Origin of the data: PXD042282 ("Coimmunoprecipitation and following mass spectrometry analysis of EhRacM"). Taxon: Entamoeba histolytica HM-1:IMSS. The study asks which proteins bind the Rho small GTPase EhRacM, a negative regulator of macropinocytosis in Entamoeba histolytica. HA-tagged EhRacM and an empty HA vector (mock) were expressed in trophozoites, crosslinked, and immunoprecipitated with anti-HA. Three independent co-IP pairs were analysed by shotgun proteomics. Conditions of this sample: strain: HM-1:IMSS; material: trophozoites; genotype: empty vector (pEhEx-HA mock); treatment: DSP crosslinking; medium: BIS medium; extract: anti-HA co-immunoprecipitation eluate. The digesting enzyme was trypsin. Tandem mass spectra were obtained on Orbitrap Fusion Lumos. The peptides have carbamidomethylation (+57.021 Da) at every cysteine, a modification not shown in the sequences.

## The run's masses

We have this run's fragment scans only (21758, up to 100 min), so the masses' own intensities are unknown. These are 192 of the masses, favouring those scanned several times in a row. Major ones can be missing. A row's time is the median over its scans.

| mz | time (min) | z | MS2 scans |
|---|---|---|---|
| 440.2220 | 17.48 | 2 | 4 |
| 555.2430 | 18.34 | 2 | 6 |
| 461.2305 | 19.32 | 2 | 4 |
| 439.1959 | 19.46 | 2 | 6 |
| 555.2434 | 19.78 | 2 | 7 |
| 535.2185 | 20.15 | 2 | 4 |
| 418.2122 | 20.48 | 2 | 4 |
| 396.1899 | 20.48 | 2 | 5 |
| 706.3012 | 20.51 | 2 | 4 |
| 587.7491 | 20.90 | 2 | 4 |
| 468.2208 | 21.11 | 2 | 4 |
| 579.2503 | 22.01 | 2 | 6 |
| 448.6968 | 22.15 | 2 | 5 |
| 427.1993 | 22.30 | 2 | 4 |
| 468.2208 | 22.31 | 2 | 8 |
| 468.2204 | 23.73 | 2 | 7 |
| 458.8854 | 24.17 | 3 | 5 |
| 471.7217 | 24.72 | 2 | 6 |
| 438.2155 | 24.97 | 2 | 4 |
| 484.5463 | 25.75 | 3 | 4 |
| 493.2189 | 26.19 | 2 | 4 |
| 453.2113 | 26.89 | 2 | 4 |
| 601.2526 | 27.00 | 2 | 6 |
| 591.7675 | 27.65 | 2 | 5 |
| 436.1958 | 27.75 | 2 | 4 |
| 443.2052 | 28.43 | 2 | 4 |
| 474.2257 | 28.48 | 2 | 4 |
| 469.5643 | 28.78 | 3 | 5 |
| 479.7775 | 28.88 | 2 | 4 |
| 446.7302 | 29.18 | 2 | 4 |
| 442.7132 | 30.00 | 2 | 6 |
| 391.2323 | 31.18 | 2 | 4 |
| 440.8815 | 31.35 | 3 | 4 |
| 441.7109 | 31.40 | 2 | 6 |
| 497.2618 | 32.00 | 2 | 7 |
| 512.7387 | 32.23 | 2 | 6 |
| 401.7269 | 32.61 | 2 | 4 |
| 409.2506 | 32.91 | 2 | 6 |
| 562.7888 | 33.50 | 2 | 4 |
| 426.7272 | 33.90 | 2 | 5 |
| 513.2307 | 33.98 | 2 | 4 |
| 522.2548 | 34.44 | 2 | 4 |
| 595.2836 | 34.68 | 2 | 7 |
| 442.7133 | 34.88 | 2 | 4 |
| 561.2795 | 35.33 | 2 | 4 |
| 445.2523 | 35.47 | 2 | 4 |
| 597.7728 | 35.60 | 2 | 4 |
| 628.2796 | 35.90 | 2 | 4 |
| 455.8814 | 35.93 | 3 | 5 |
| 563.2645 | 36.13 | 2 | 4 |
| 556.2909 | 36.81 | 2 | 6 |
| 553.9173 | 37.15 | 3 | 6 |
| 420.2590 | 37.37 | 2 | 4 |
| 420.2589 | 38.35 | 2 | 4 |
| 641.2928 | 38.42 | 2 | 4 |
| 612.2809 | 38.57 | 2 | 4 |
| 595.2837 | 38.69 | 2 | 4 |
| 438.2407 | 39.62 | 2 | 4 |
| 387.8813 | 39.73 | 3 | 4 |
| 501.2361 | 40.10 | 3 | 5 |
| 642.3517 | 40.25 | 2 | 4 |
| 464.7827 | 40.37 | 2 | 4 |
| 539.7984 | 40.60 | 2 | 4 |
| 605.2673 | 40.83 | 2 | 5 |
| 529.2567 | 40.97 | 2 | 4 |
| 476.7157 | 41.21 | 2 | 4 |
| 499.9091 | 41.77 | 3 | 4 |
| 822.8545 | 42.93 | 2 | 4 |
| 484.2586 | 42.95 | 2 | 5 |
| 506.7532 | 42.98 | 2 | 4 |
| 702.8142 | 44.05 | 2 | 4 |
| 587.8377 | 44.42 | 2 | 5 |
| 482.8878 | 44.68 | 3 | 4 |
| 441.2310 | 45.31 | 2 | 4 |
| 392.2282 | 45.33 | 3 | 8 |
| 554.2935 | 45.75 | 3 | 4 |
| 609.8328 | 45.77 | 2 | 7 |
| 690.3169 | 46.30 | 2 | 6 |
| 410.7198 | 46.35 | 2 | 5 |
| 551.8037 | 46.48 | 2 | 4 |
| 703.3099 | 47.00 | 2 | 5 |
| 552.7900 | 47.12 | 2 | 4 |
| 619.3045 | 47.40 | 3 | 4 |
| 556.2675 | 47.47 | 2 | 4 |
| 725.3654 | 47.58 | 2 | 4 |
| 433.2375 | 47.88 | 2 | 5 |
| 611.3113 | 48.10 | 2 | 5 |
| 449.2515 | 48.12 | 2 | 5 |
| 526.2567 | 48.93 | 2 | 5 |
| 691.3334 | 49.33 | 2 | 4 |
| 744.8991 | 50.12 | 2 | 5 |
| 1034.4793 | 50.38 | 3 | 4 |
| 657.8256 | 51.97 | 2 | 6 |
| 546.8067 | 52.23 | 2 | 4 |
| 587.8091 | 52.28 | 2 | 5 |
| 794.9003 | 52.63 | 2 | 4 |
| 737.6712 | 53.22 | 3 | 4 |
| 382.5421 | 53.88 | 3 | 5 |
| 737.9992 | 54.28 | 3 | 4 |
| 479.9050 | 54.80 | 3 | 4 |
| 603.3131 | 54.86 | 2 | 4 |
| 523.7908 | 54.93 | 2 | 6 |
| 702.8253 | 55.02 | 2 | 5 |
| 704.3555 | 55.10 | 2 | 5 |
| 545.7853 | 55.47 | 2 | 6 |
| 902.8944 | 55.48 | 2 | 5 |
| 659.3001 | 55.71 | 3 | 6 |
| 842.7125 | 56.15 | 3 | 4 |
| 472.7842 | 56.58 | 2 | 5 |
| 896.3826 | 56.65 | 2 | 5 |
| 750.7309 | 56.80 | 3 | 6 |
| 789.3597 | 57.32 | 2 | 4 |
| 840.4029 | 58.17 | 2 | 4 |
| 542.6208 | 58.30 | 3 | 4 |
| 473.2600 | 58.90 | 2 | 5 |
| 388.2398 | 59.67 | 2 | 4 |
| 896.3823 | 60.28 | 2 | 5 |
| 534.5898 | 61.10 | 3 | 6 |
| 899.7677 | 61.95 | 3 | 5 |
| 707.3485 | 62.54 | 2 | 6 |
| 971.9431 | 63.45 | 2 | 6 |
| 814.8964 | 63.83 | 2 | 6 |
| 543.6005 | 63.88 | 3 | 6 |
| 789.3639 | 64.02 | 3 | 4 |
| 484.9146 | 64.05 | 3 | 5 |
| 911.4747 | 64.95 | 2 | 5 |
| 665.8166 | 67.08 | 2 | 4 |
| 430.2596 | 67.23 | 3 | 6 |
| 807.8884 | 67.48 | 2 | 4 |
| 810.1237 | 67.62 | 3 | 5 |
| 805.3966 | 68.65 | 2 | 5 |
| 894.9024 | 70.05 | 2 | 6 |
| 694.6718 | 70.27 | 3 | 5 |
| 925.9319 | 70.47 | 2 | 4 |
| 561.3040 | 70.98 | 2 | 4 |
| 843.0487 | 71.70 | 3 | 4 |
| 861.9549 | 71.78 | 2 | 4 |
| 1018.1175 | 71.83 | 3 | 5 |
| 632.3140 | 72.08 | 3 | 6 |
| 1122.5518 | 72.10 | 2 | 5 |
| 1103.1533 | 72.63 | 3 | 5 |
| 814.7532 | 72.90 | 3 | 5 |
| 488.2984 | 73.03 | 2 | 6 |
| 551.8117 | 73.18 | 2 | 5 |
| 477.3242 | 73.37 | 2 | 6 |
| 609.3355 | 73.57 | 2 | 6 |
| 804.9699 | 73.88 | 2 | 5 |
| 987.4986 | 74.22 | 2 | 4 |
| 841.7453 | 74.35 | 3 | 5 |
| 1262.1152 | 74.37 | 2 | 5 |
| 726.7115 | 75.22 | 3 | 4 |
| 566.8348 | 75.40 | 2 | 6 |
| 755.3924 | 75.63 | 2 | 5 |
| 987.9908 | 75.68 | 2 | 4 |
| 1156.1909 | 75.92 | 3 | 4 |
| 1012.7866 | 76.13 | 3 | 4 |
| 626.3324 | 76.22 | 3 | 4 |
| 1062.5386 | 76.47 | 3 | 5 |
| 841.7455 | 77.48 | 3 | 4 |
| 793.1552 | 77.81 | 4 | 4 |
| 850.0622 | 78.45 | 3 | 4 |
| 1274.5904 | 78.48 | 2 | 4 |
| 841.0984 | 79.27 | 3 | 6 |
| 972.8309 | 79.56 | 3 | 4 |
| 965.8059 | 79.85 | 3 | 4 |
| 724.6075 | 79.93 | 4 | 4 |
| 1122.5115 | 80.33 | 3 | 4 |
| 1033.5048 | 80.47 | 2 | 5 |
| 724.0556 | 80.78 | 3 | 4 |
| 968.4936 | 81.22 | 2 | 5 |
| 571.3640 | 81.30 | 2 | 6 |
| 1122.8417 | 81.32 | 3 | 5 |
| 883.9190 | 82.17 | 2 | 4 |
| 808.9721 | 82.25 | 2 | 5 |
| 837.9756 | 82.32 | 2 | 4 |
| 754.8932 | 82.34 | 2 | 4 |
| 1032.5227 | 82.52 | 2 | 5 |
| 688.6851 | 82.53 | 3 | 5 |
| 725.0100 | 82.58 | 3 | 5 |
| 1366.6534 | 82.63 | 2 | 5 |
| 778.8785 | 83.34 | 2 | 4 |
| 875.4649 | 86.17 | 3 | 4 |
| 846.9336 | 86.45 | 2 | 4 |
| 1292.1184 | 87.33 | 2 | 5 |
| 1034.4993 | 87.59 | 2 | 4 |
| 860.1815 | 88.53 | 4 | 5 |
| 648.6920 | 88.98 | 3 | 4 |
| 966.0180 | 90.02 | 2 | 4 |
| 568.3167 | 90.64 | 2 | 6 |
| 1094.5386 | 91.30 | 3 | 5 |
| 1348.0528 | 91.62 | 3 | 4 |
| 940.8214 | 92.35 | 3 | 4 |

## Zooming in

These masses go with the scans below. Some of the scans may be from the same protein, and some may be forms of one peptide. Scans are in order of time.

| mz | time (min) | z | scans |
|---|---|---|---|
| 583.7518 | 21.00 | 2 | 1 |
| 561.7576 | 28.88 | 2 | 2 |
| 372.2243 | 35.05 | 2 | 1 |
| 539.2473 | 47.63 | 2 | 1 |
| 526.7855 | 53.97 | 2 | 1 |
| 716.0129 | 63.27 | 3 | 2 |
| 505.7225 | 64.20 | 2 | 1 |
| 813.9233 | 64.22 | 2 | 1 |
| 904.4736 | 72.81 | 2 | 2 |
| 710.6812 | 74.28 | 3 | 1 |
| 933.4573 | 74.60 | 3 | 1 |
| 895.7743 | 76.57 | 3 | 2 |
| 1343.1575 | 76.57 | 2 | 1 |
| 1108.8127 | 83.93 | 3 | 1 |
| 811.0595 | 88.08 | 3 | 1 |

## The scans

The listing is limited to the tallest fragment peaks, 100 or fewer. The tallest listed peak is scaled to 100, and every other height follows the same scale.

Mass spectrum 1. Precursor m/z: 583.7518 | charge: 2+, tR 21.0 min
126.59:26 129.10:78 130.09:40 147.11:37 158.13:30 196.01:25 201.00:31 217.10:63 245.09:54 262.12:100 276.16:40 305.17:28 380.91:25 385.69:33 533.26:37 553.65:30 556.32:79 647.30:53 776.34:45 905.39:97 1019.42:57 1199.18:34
Interpretation: FNEENQEEK
Match confidence: secure, 99%
Peaks accounted for: y1 = 147.11, y2 = 276.16, y4 = 533.26, y5 = 647.30, y6 = 776.34, y7 = 905.39, y8 = 1019.42, b2 = 262.12, y1-H2O = 129.10, y1-NH3 = 130.09, b2-NH3 = 245.09

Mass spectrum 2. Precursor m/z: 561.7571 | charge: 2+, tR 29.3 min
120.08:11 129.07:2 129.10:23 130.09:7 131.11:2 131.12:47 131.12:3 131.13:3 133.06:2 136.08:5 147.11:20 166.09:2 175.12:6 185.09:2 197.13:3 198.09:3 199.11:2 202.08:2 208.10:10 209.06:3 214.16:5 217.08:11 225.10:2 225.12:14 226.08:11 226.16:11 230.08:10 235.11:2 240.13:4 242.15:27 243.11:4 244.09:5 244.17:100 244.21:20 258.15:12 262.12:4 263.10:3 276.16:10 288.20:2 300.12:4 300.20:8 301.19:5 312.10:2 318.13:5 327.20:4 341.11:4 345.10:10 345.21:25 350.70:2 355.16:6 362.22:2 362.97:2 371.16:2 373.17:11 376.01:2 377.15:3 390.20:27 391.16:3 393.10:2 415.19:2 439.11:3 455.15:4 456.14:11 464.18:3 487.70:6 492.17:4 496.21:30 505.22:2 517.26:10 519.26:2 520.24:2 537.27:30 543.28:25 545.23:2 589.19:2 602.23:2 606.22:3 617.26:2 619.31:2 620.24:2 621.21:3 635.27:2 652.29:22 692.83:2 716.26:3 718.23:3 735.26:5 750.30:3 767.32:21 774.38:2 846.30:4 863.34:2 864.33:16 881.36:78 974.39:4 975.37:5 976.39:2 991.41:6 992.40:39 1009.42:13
Interpretation: IQNDDFNEK
Match confidence: secure, 99%
Peaks accounted for: y1 = 147.11, y2 = 276.16, y3 = 390.20, y4 = 537.27, y5 = 652.29, y6 = 767.32, y7 = 881.36, y8 = 1009.42, y8^2 = 505.22, b2 = 242.15, y1-H2O = 129.10, y1-NH3 = 130.09, y2-H2O = 258.15, y3-NH3 = 373.17, y4-H2O = 519.26, y4-NH3 = 520.24, y5-NH3 = 635.27, y6-NH3 = 750.30, y7-NH3 = 864.33, y8-H2O = 991.41, y8-NH3 = 992.40, y8-H2O^2 = 496.21, b2-NH3 = 225.12, a2 = 214.16, int ND-CO = 202.08, int NE-H2O = 226.08, int ND = 230.08, int DF-CO = 235.11, int QN = 243.11, int NE = 244.09, int FN = 262.12, int DF = 263.10, int NDD = 345.10, int DFN = 377.15, int FNE = 391.16, int NDDF = 492.17, F immonium = 120.08

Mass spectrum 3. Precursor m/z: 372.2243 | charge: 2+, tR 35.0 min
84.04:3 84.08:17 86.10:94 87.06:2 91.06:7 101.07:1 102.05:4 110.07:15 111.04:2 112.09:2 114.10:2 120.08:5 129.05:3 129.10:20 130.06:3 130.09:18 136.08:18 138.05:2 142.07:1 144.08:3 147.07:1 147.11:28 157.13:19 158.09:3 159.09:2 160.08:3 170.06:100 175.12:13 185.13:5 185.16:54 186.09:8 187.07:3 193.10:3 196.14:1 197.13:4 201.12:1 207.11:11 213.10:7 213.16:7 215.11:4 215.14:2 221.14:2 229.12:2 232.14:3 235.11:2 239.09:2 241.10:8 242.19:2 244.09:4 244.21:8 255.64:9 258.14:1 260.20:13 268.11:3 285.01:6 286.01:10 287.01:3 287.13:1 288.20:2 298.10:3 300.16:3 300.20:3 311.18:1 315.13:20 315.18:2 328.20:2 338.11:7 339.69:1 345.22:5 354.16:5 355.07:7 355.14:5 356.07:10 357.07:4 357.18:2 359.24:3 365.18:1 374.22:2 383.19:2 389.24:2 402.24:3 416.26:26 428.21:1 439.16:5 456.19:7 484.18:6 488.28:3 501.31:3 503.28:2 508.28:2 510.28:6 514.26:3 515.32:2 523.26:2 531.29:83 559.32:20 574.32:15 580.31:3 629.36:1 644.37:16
Interpretation: VIDAIGR
Match confidence: secure, 99%
Peaks accounted for: y1 = 175.12, y2 = 232.14, y3 = 345.22, y4 = 416.26, y5 = 531.29, y6 = 644.37, b2 = 213.16, y1-NH3 = 158.09, y2-NH3 = 215.11, y3-NH3 = 328.20, y5-NH3 = 514.26, a2 = 185.16, int IDA = 300.16, int DAIG = 357.18, L/I immonium = 86.10, R-NH3 immonium = 112.09

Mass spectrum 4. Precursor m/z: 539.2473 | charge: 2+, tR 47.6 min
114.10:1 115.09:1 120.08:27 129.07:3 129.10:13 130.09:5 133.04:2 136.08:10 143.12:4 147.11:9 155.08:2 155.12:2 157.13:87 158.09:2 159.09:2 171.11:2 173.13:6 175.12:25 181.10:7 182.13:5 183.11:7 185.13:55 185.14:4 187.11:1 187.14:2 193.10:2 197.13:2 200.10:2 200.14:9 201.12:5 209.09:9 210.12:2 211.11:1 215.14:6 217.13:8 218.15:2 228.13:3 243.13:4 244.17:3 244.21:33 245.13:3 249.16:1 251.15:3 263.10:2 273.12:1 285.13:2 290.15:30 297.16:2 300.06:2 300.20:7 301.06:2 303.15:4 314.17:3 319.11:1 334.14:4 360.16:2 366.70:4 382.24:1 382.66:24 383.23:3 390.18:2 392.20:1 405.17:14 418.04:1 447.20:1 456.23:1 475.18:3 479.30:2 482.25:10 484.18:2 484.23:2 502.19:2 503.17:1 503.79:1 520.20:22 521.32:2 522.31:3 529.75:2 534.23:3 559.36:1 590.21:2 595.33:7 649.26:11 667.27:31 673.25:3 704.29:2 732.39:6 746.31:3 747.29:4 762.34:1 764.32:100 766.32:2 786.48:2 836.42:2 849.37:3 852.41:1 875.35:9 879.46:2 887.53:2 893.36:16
Interpretation: ALEPFDDDR
Match confidence: secure, 99%
Peaks accounted for: y1 = 175.12, y2 = 290.15, y3 = 405.17, y4 = 520.20, y5 = 667.27, y5^2 = 334.14, y6 = 764.32, y6^2 = 382.66, y7 = 893.36, b2 = 185.13, b3 = 314.17, y1-NH3 = 158.09, y2-NH3 = 273.12, y4-H2O = 502.19, y4-NH3 = 503.17, y5-H2O = 649.26, y6-H2O = 746.31, y6-NH3 = 747.29, y7-H2O = 875.35, a2 = 157.13, int LE-CO = 215.14, int PF-CO = 217.13, int LE = 243.13, int PF = 245.13, int FD = 263.10, int PFD = 360.16, int PFDD = 475.18, int PFDDD = 590.21, F immonium = 120.08

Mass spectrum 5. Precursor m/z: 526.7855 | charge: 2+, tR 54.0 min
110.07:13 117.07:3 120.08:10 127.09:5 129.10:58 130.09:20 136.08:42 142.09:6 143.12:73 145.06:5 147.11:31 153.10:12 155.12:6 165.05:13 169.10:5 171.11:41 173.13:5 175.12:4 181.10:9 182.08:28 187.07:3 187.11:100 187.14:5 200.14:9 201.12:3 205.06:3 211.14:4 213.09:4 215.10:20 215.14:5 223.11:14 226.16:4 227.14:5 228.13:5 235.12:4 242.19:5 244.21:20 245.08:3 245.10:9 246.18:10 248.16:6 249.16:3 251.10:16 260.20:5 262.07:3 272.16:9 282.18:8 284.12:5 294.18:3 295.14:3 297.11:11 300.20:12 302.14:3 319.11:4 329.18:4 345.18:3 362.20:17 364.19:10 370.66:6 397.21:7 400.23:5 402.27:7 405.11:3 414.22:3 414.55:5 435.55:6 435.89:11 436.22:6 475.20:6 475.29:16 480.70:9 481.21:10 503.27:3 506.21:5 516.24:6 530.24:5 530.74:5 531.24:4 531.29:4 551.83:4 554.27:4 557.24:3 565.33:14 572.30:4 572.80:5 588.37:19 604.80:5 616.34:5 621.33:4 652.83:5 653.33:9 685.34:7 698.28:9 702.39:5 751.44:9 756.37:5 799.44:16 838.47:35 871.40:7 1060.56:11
Interpretation: DVSYLINTK
Match confidence: secure, 99%
Peaks accounted for: y1 = 147.11, y2 = 248.16, y3 = 362.20, y4 = 475.29, y5 = 588.37, y6 = 751.44, y7 = 838.47, b2 = 215.10, b3 = 302.14, y1-H2O = 129.10, y1-NH3 = 130.09, y3-NH3 = 345.18, b3-H2O = 284.12, a2 = 187.11, int INT = 329.18, int SYL = 364.19, Y immonium = 136.08

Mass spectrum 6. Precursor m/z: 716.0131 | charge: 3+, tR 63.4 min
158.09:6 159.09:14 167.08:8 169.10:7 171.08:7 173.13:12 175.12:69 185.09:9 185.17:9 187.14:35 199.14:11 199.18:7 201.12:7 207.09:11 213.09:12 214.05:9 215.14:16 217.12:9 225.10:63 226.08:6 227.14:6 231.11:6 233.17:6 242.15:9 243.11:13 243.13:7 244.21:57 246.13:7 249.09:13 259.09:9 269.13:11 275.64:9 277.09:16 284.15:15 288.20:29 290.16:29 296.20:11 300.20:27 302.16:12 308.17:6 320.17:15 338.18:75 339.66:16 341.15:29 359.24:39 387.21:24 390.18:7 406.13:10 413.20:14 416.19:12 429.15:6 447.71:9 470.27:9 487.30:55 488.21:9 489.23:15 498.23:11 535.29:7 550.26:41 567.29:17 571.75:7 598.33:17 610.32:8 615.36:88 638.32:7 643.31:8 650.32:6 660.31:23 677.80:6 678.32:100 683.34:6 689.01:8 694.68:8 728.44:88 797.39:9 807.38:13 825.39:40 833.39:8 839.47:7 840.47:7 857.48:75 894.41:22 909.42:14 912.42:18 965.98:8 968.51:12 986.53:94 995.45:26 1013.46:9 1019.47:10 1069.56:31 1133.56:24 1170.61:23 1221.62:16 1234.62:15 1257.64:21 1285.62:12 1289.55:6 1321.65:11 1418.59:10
Interpretation: HSIPDQFSTM[+15.9949]EELQQALR
Match confidence: secure, 99%
Peaks accounted for: y1 = 175.12, y2 = 288.20, y3 = 359.24, y4 = 487.30, y5 = 615.36, y6 = 728.44, y7 = 857.48, y8 = 986.53, y9 = 1133.56, y9^2 = 567.29, y10 = 1234.62, y11 = 1321.65, b2 = 225.10, b3 = 338.18, b5 = 550.26, b5^2 = 275.64, b6 = 678.32, b6^2 = 339.66, b7 = 825.39, b7^2 = 413.20, b8 = 912.42, b9 = 1013.46, b11 = 1289.55, b12 = 1418.59, y1-NH3 = 158.09, y4-NH3 = 470.27, y5-NH3 = 598.33, y7-H2O = 839.47, y8-H2O = 968.51, y9-CH4SO = 1069.56, y9-CH4SO^2 = 535.29, y10-CH4SO = 1170.61, y11-CH4SO = 1257.64, b2-H2O = 207.09, b3-H2O = 320.17, b6-H2O = 660.31, b7-H2O = 807.38, b8-H2O^2 = 447.71, b9-H2O = 995.45, b9-H2O^2 = 498.23, b10-H2O^2 = 571.75, a6 = 650.32, a7 = 797.39, p-CH4SO^3 = 694.68, int SI-CO = 173.13, int PD-CO = 185.09, int SI = 201.12, int PD = 213.09, int EL-CO = 215.14, int LQ = 242.15, int EL = 243.13, int TM[+15.9949] = 249.09, int EE = 259.09, int M[+15.9949]E = 277.09, int PDQ = 341.15, int M[+15.9949]EE = 406.13, int PDQF = 488.21, y7-H2O isotope = 840.47

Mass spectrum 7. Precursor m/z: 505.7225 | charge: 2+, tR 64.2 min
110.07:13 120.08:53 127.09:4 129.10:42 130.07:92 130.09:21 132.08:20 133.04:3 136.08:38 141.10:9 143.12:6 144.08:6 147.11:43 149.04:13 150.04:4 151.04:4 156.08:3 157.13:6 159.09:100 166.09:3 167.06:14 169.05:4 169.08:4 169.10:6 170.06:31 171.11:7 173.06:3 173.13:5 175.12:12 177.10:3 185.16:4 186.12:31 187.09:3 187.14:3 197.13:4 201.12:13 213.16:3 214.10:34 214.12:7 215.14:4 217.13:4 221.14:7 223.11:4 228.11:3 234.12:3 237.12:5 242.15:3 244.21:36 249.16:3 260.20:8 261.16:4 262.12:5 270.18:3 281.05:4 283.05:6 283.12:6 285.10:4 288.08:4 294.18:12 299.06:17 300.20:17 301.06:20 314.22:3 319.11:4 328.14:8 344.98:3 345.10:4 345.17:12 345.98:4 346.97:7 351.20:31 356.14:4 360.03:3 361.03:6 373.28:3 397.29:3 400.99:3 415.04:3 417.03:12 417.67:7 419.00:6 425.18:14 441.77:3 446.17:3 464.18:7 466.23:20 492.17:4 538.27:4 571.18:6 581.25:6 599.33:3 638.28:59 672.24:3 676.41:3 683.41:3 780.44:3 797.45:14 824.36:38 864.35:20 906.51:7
Interpretation: WWGDDGFK
Match confidence: secure, 99%
Peaks accounted for: y1 = 147.11, y2 = 294.18, y3 = 351.20, y4 = 466.23, y5 = 581.25, y6 = 638.28, y7 = 824.36, y1-H2O = 129.10, y1-NH3 = 130.09, a2 = 345.17, int GDD = 288.08, int GDDG = 345.10, F immonium = 120.08, W immonium = 159.09

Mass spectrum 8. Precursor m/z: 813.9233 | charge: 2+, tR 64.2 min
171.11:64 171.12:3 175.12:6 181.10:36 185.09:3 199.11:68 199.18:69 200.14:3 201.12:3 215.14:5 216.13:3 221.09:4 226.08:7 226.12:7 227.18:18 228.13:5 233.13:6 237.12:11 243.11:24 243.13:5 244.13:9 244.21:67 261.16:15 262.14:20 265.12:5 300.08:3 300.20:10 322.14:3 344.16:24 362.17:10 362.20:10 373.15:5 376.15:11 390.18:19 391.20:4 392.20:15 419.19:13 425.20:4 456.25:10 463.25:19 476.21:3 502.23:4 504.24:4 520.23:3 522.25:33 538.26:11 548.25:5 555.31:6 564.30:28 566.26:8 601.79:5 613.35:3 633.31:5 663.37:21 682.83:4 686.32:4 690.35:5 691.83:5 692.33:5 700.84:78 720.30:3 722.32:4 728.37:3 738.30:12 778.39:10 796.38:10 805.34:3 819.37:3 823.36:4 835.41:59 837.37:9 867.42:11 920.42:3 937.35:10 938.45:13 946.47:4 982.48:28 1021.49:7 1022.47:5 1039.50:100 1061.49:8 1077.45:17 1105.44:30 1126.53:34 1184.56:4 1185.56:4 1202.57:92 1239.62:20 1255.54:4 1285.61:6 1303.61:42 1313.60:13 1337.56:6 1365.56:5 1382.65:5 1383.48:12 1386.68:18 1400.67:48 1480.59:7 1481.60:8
Interpretation: LIPTYGFGDVTTTNK
Match confidence: secure, 99%
Peaks accounted for: y2 = 261.16, y3 = 362.20, y4 = 463.25, y5 = 564.30, y6 = 663.37, y7 = 778.39, y8 = 835.41, y9 = 982.48, y10 = 1039.50, y11 = 1202.57, y11^2 = 601.79, y12 = 1303.61, y13 = 1400.67, y13^2 = 700.84, b2 = 227.18, y2-NH3 = 244.13, y10-H2O = 1021.49, y10-NH3 = 1022.47, y11-H2O = 1184.56, y12-H2O = 1285.61, y13-H2O = 1382.65, y13-H2O^2 = 691.83, b9-H2O = 946.47, a2 = 199.18, int PT-CO = 171.11, int PT-H2O = 181.10, int PT = 199.11, int VT = 201.12, int YG = 221.09, int TY-CO = 237.12, int TY = 265.12, int TYG = 322.14, int PTYG = 419.19, int PTYGF = 566.26, y13-H2O^2 isotope = 692.33, y11-H2O isotope = 1185.56
Probable second peptide in the scan: NQFISTAAYLGQCR, charge 2, m/z 814.90; its peaks: y1 = 175.12, b2 = 243.11, b3 = 390.18, y4 = 520.23, y5 = 633.31, y6 = 796.38, y7 = 867.42, y8 = 938.45, y10 = 1126.53, y11 = 1239.62, y12 = 1386.68

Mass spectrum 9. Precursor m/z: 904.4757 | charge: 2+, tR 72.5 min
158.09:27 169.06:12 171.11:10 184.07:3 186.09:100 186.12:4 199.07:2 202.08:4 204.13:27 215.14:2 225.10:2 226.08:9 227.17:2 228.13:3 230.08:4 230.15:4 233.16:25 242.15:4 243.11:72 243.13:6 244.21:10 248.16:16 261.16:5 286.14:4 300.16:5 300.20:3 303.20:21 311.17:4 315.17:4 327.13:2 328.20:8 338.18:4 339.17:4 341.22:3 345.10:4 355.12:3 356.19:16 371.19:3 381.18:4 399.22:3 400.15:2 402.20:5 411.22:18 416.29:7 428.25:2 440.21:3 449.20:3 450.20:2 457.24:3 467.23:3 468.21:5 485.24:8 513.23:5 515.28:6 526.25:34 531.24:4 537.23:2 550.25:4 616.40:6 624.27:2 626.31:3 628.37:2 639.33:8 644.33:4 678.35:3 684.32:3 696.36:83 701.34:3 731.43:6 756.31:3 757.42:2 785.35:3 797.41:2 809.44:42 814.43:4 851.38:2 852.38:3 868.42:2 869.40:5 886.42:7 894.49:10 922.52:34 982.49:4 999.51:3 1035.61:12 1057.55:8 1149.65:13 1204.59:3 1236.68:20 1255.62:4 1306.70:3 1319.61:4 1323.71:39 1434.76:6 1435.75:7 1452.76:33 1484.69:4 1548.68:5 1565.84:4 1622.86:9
Interpretation: NAGLESSNLLIGIDYTK
Match confidence: secure, 99%
Peaks accounted for: y2 = 248.16, y3 = 411.22, y4 = 526.25, y5 = 639.33, y6 = 696.36, y7 = 809.44, y8 = 922.52, y9 = 1035.61, y10 = 1149.65, y11 = 1236.68, y12 = 1323.71, y13 = 1452.76, y14 = 1565.84, y15 = 1622.86, b2 = 186.09, b3 = 243.11, b4 = 356.19, b5 = 485.24, b9 = 886.42, b10 = 999.51, y2-H2O = 230.15, y6-H2O = 678.35, y12-NH3 = 1306.70, y13-H2O = 1434.76, b2-NH3 = 169.06, b3-H2O = 225.10, b3-NH3 = 226.08, b4-H2O = 338.18, b4-NH3 = 339.17, b5-H2O = 467.23, b5-NH3 = 468.21, b8-NH3 = 756.31, b9-H2O = 868.42, b9-NH3 = 869.40, b10-NH3 = 982.49, a2 = 158.09, a4 = 328.20, a5 = 457.24, int GL = 171.11, int SN-H2O = 184.07, int SN = 202.08, int LE-CO = 215.14, int LL = 227.17, int NL = 228.13, int AGL = 242.15, int LE = 243.13, int GID = 286.14, int GLE = 300.16, int SNL = 315.17, int NLL = 341.22, int AGLE = 371.19, int IGID = 399.22, int SSNL = 402.20, int SNLL = 428.25, int GIDY = 449.20, y13-H2O isotope = 1435.75

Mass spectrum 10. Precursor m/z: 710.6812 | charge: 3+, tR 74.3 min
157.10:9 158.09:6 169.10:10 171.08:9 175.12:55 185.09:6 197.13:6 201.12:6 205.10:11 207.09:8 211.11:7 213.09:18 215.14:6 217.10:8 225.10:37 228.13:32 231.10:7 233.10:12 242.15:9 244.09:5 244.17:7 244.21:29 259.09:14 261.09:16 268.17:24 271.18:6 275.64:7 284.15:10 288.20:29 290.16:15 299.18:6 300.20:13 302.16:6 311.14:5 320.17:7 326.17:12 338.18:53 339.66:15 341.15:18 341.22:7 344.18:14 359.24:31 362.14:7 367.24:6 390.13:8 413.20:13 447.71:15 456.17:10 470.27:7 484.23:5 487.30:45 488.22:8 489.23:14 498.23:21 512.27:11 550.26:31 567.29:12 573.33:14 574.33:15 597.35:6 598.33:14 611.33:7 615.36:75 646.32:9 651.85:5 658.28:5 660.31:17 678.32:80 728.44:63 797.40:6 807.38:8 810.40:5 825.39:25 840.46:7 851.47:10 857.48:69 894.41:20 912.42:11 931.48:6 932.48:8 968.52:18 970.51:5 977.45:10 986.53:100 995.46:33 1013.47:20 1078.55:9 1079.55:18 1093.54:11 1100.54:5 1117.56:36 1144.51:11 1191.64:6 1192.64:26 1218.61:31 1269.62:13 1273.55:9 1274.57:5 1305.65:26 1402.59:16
Against scan 6, the neutral mass is about 16.00 Da lighter. Recurring here: scan 6's y1, y2, y3, y4, y5, y6, y7 and y8. Moved by the same mass: scan 6's b11 to 1273.55, b12 to 1402.59, y9 to 1117.56, y10 to 1218.61, y11 to 1305.65.
Interpretation: HSIPDQFSTMEELQQALR
Match confidence: secure, 99%
Peaks accounted for: y1 = 175.12, y2 = 288.20, y3 = 359.24, y4 = 487.30, y5 = 615.36, y6 = 728.44, y7 = 857.48, y8 = 986.53, y9 = 1117.56, y10 = 1218.61, y11 = 1305.65, b2 = 225.10, b3 = 338.18, b5 = 550.26, b5^2 = 275.64, b6 = 678.32, b6^2 = 339.66, b7 = 825.39, b7^2 = 413.20, b8 = 912.42, b9 = 1013.47, b10 = 1144.51, b11 = 1273.55, b12 = 1402.59, y1-NH3 = 158.09, y2-NH3 = 271.18, y4-NH3 = 470.27, y5-NH3 = 598.33, y7-NH3 = 840.46, y8-H2O = 968.52, y9-NH3 = 1100.54, b2-H2O = 207.09, b3-H2O = 320.17, b6-H2O = 660.31, b7-H2O = 807.38, b8-H2O = 894.41, b8-H2O^2 = 447.71, b9-H2O = 995.46, b9-H2O^2 = 498.23, a7 = 797.40, int PD-CO = 185.09, int SI = 201.12, int TM-CO = 205.10, int PD = 213.09, int EE-CO = 231.10, int TM = 233.10, int LQ = 242.15, int DQ = 244.09, int EE = 259.09, int ME = 261.09, int IPD = 326.17, int PDQ = 341.15, int TME = 362.14, int MEE = 390.13, int PDQF = 488.22

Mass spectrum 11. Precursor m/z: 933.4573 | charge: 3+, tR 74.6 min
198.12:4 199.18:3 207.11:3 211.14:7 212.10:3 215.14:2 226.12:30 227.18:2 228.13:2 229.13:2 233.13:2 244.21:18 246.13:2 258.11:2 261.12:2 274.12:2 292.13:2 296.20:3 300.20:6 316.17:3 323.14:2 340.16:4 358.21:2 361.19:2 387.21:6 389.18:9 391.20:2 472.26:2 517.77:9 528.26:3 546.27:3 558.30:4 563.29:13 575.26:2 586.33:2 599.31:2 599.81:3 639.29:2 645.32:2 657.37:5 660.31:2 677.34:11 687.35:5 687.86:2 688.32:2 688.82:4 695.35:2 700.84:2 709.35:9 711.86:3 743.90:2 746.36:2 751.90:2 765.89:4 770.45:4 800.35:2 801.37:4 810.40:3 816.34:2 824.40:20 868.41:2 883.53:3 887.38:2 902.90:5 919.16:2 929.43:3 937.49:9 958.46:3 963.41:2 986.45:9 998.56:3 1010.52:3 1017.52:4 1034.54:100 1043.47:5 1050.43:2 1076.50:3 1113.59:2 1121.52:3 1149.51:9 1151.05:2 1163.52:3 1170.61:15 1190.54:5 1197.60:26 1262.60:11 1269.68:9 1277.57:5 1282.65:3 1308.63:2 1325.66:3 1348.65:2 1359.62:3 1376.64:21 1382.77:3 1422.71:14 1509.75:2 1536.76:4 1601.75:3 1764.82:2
Interpretation: VSFGGQCLHYINPQYPIFNPYQR
Match confidence: secure, 99%
Peaks accounted for: y4 = 563.29, y5 = 677.34, y6 = 824.40, y7 = 937.49, y8 = 1034.54, y8^2 = 517.77, y9 = 1197.60, y9^2 = 599.31, y10 = 1325.66, y11 = 1422.71, y11^2 = 711.86, y12 = 1536.76, b4 = 391.20, b9 = 986.45, b10 = 1149.51, b10^2 = 575.26, b11 = 1262.60, b12 = 1376.64, b12^2 = 688.82, b14 = 1601.75, b15 = 1764.82, y4-NH3 = 546.27, y5-NH3 = 660.31, y8-NH3 = 1017.52, y10-NH3 = 1308.63, b3-H2O = 316.17, b12-NH3 = 1359.62, a9 = 958.46, a10 = 1121.52, a12 = 1348.65, int PQ-CO = 198.12, int PI = 211.14, int NP = 212.10, int PQ = 226.12, int IN = 228.13, int YP-CO = 233.13, int CL-CO = 246.13, int YP = 261.12, int CL = 274.12, int QY = 292.13, int NPQ = 340.16, int PIF = 358.21, int PQY = 389.18, int PIFN = 472.26, int HYIN = 528.26, y9^2 isotope = 599.81

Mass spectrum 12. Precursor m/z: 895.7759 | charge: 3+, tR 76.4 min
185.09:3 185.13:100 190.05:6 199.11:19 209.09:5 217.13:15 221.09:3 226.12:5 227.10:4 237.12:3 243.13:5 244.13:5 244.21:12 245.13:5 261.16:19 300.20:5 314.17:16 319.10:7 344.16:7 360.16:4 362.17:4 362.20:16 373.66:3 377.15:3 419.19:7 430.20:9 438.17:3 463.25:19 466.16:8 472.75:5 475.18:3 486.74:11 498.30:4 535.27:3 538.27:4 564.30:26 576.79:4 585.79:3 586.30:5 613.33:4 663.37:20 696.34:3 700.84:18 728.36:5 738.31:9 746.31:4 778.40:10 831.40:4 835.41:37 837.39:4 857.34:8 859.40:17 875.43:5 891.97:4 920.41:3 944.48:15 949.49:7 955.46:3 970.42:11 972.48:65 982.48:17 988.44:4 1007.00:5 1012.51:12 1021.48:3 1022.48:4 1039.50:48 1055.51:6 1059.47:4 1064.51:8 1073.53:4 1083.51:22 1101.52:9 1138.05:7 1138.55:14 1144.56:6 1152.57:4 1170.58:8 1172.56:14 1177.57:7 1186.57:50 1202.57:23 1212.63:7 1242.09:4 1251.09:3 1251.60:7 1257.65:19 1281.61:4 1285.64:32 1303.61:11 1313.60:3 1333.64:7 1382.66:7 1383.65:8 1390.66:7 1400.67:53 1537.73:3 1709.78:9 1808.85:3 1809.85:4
Relative to scan 8, the neutral mass is about 1058.47 Da heavier. Recurring here: that scan's y7, y8, y9, y10, y11, y12, y13 and y13^2. Moved by the same mass: that scan's b2 to 1285.64 (b11 here).
Interpretation: ALEPFDDDRLIPTYGFGDVTTTNK
Match confidence: secure, 99%
Peaks accounted for: y2 = 261.16, y3 = 362.20, y4 = 463.25, y5 = 564.30, y6 = 663.37, y7 = 778.40, y8 = 835.41, y9 = 982.48, y10 = 1039.50, y11 = 1202.57, y12 = 1303.61, y13 = 1400.67, y13^2 = 700.84, y16^2 = 891.97, y17^2 = 949.49, y18^2 = 1007.00, y19^2 = 1064.51, y20^2 = 1138.05, y21^2 = 1186.57, y22^2 = 1251.09, b2 = 185.13, b3 = 314.17, b9 = 1059.47, b10 = 1172.56, b11 = 1285.64, y2-NH3 = 244.13, y10-NH3 = 1022.48, y13-H2O = 1382.66, y19-H2O^2 = 1055.51, y21-H2O^2 = 1177.57, y22-H2O^2 = 1242.09, a10 = 1144.56, a11 = 1257.65, int PT = 199.11, int EP-H2O = 209.09, int PF-CO = 217.13, int YG = 221.09, int EP = 227.10, int LE = 243.13, int PF = 245.13, int PTY-H2O = 344.16, int PFD = 360.16, int PTY = 362.17, int GFGD = 377.15, int PTYG = 419.19, int PFDD = 475.18, int DRLI = 498.30, int PFDDDR = 746.31, y20^2 isotope = 1138.55, y22^2 isotope = 1251.60, y13-H2O isotope = 1383.65

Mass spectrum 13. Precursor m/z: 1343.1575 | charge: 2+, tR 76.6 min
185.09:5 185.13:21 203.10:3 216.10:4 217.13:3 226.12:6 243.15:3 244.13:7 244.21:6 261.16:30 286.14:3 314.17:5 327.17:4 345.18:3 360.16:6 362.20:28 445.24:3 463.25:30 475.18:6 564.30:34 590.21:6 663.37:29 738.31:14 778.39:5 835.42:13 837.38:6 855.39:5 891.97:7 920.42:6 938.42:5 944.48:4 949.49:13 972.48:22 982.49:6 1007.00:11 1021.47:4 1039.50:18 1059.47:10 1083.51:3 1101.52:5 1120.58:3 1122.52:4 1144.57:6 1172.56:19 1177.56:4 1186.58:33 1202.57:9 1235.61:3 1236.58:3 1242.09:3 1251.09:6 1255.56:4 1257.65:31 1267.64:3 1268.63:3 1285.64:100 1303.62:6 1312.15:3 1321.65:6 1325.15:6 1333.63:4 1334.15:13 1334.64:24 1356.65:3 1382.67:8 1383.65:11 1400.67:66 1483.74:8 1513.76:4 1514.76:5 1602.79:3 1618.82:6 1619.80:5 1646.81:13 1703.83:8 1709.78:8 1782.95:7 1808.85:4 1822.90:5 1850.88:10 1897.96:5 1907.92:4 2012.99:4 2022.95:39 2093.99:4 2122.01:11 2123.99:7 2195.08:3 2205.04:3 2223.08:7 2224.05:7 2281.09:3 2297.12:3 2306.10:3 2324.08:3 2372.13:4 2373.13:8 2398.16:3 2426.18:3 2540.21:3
The same neutral mass as scan 12, in a different charge state and at about the same time. Recurring here: scan 12's y11, y12, y13, y16^2, y17^2, y18^2, y21^2 and y22^2.
Interpretation: ALEPFDDDRLIPTYGFGDVTTTNK
Match confidence: secure, 99%
Peaks accounted for: y2 = 261.16, y3 = 362.20, y4 = 463.25, y5 = 564.30, y6 = 663.37, y7 = 778.39, y8 = 835.42, y9 = 982.49, y10 = 1039.50, y11 = 1202.57, y12 = 1303.62, y13 = 1400.67, y14 = 1513.76, y16 = 1782.95, y16^2 = 891.97, y17 = 1897.96, y17^2 = 949.49, y18 = 2012.99, y18^2 = 1007.00, y21 = 2372.13, y21^2 = 1186.58, y22^2 = 1251.09, b2 = 185.13, b3 = 314.17, b9 = 1059.47, b10 = 1172.56, b11 = 1285.64, b13 = 1483.74, b14 = 1646.81, b15 = 1703.83, b16 = 1850.88, b17 = 1907.92, b18 = 2022.95, b19 = 2122.01, b20 = 2223.08, y2-H2O = 243.15, y2-NH3 = 244.13, y3-NH3 = 345.18, y4-H2O = 445.24, y13-H2O = 1382.67, y13-NH3 = 1383.65, y21-H2O^2 = 1177.56, y22-H2O^2 = 1242.09, b11-H2O = 1267.64, b11-NH3 = 1268.63, b20-H2O = 2205.04, b21-H2O = 2306.10, a10 = 1144.57, a11 = 1257.65, a14 = 1618.82, a16 = 1822.90, a20 = 2195.08, p-H2O^2 = 1334.15, p-NH3^2 = 1334.64, int TT-H2O = 185.09, int TT = 203.10, int TN = 216.10, int PFD = 360.16, int PFDD = 475.18, int PFDDD = 590.21, y14 isotope = 1514.76, y21 isotope = 2373.13

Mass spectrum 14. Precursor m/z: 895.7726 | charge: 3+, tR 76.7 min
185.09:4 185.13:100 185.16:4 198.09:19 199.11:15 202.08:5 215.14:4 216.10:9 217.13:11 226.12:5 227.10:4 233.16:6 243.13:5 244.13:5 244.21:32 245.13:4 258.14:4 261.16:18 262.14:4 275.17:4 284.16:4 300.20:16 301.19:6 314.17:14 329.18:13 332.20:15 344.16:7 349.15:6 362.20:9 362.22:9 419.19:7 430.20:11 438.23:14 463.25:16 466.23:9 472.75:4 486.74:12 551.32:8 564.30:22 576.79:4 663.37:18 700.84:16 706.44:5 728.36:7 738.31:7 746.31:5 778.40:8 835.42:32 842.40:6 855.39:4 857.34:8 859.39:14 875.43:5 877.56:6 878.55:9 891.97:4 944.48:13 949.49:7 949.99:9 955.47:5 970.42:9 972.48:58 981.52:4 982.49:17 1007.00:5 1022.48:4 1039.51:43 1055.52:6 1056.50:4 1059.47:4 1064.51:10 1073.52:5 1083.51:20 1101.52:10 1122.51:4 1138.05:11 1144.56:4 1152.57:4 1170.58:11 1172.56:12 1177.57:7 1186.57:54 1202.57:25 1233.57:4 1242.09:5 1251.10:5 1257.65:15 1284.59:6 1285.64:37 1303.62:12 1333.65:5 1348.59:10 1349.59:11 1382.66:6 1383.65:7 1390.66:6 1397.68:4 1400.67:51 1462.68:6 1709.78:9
Same neutral mass as scan 13, at another charge and at about the same time. The peaks in common include scan 13's y11, y12, y13, y16^2, y17^2, y18^2, y21^2 and y22^2.
Interpretation: ALEPFDDDRLIPTYGFGDVTTTNK
Match confidence: secure, 99%
Peaks accounted for: y2 = 261.16, y3 = 362.20, y4 = 463.25, y5 = 564.30, y6 = 663.37, y7 = 778.40, y8 = 835.42, y9 = 982.49, y10 = 1039.51, y11 = 1202.57, y12 = 1303.62, y13 = 1400.67, y13^2 = 700.84, y16^2 = 891.97, y17^2 = 949.49, y18^2 = 1007.00, y19^2 = 1064.51, y20^2 = 1138.05, y21^2 = 1186.57, y22^2 = 1251.10, b2 = 185.13, b3 = 314.17, b9 = 1059.47, b10 = 1172.56, b11 = 1285.64, y2-NH3 = 244.13, y10-NH3 = 1022.48, y13-H2O = 1382.66, y13-NH3 = 1383.65, y21-H2O^2 = 1177.57, y22-H2O^2 = 1242.09, a10 = 1144.56, a11 = 1257.65, int TN-H2O = 198.09, int PT = 199.11, int LE-CO = 215.14, int TN = 216.10, int PF-CO = 217.13, int EP = 227.10, int LE = 243.13, int PF = 245.13, int PTYG = 419.19, int PFDDDR = 746.31, y17^2 isotope = 949.99

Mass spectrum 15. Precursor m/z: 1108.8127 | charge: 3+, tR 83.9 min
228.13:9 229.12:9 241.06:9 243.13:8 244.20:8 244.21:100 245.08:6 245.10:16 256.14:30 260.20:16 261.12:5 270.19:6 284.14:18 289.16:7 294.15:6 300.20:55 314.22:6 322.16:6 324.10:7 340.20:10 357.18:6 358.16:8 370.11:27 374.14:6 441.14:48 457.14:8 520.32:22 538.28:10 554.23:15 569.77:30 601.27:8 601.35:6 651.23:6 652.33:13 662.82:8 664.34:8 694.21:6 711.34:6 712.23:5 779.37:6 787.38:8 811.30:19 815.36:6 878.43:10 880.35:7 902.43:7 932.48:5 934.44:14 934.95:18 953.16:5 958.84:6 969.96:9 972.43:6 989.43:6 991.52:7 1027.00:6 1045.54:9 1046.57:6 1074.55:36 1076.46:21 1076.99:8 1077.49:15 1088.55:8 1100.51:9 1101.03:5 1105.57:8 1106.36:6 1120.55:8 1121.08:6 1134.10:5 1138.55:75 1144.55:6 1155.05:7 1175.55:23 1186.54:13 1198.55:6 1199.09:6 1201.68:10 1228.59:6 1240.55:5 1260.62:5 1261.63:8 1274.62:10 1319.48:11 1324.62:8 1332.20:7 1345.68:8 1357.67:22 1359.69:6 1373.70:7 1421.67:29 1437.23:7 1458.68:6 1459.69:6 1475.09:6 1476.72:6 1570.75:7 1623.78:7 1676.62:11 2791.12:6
Interpretation: YCGSDEVYDTEIEDLNPWPM[+15.9949]EINYDLK
Match confidence: probable, 90%
Peaks accounted for: y2 = 260.20, y4 = 538.28, y5 = 652.33, y9 = 1138.55, y9^2 = 569.77, y10 = 1324.62, y10^2 = 662.82, y11 = 1421.67, y11^2 = 711.34, b2 = 324.10, b6 = 712.23, b7 = 811.30, b11 = 1319.48, b14 = 1676.62, y9-CH4SO = 1074.55, y9-H2O = 1120.55, y10-CH4SO = 1260.62, b6-H2O = 694.21, int EIN = 357.18, int IED = 358.16, int PM[+15.9949]E = 374.14, int PM[+15.9949]EIN = 601.27, y10-CH4SO isotope = 1261.63

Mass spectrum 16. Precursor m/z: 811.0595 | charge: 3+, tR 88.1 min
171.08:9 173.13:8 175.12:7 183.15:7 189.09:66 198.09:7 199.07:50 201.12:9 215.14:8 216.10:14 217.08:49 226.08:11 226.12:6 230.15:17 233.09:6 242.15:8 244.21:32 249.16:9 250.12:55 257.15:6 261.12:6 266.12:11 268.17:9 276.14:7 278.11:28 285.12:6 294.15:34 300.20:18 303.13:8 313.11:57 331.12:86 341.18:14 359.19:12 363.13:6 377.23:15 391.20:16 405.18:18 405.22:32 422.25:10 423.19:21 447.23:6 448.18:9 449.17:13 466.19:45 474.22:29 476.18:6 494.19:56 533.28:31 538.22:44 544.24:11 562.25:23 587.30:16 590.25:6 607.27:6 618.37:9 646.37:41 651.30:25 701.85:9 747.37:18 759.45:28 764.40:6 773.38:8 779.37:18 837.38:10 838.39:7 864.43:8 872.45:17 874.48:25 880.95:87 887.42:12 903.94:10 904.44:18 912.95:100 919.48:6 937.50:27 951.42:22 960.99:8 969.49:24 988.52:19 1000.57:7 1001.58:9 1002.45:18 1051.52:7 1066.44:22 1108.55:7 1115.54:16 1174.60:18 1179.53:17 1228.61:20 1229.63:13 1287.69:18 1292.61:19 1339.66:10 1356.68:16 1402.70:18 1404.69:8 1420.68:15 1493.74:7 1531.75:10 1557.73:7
Interpretation: DTNYLPGLHQLIDNWIDEM[+15.9949]K
Match confidence: secure, 99%
Peaks accounted for: y2 = 294.15, y3 = 423.19, y4 = 538.22, y5 = 651.30, y6 = 837.38, y7 = 951.42, y8 = 1066.44, y9 = 1179.53, y10 = 1292.61, y11 = 1420.68, y12 = 1557.73, y12^2 = 779.37, y14^2 = 864.43, y15^2 = 912.95, y16^2 = 969.49, b2 = 217.08, b3 = 331.12, b4 = 494.19, b5 = 607.27, y2-CH4SO = 230.15, y2-H2O = 276.14, y3-CH4SO = 359.19, y3-H2O = 405.18, y4-CH4SO = 474.22, y5-CH4SO = 587.30, y6-CH4SO = 773.38, y7-CH4SO = 887.42, y8-CH4SO = 1002.45, y9-CH4SO = 1115.54, y10-CH4SO = 1228.61, y11-CH4SO = 1356.68, y12-CH4SO = 1493.74, y12-CH4SO^2 = 747.37, y15-CH4SO^2 = 880.95, y15-H2O^2 = 903.94, y15-NH3^2 = 904.44, y16-CH4SO^2 = 937.50, y16-NH3^2 = 960.99, b2-H2O = 199.07, b3-H2O = 313.11, b4-H2O = 476.18, b5-NH3 = 590.25, a2 = 189.09, a3 = 303.13, a4 = 466.19, int TN-H2O = 198.09, int TN = 216.10, int QL = 242.15, int NY-CO = 250.12, int HQ = 266.12, int LPG = 268.17, int NY = 278.11, int NYL = 391.20, int PGLH = 405.22, int PGLHQ = 533.28, int WIDE = 544.24, int PGLHQL = 646.37

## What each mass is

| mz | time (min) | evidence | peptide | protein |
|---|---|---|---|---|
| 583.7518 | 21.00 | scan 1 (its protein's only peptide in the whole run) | FNEENQEEK | Spatacsin C-terminal domain-containing protein (C4LVB6) (rests on one peptide) |
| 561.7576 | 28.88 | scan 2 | IQNDDFNEK | Radical SAM domain protein (C4LU10) |
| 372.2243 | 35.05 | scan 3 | VIDAIGR | Uncharacterized protein (C4M5Y9) |
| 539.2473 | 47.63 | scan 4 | ALEPFDDDR | Uncharacterized protein (C4M5Y9) |
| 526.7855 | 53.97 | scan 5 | DVSYLINTK | Radical SAM domain protein (C4LU10) |
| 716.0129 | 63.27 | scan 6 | HSIPDQFSTM[+15.9949]EELQQALR | Uncharacterized protein (C4M5Y9) |
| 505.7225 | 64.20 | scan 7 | WWGDDGFK | Radical SAM domain protein (C4LU10) |
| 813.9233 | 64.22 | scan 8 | LIPTYGFGDVTTTNK | Uncharacterized protein (C4M5Y9) |
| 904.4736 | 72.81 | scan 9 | NAGLESSNLLIGIDYTK | Uncharacterized protein (C4M5Y9) |
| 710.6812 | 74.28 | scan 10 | HSIPDQFSTMEELQQALR | Uncharacterized protein (C4M5Y9) |
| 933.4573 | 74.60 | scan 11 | VSFGGQCLHYINPQYPIFNPYQR | Uncharacterized protein (C4M5Y9) |
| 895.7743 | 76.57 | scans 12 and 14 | ALEPFDDDRLIPTYGFGDVTTTNK | Uncharacterized protein (C4M5Y9) |
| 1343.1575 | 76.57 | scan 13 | ALEPFDDDRLIPTYGFGDVTTTNK | Uncharacterized protein (C4M5Y9) |
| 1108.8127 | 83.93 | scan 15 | YCGSDEVYDTEIEDLNPWPM[+15.9949]EINYDLK | Radical SAM domain protein (C4LU10) |
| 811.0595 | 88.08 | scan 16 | DTNYLPGLHQLIDNWIDEM[+15.9949]K | Radical SAM domain protein (C4LU10) |

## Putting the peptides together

- Scans 2, 5, 7, 15 and 16: 5 peptides of Radical SAM domain protein (EHI_068170, C4LU10). These scans cover residues 21-47, 163-171, 201-220, 279-287 and 322-329 of its 376 residues.
- Scans 3, 4, 6, 8, 9, 10, 11, 12, 13 and 14: 7 peptides of Uncharacterized protein (EHI_137110, C4M5Y9). These scans cover residues 22-56 and 64-117 of its 273 residues.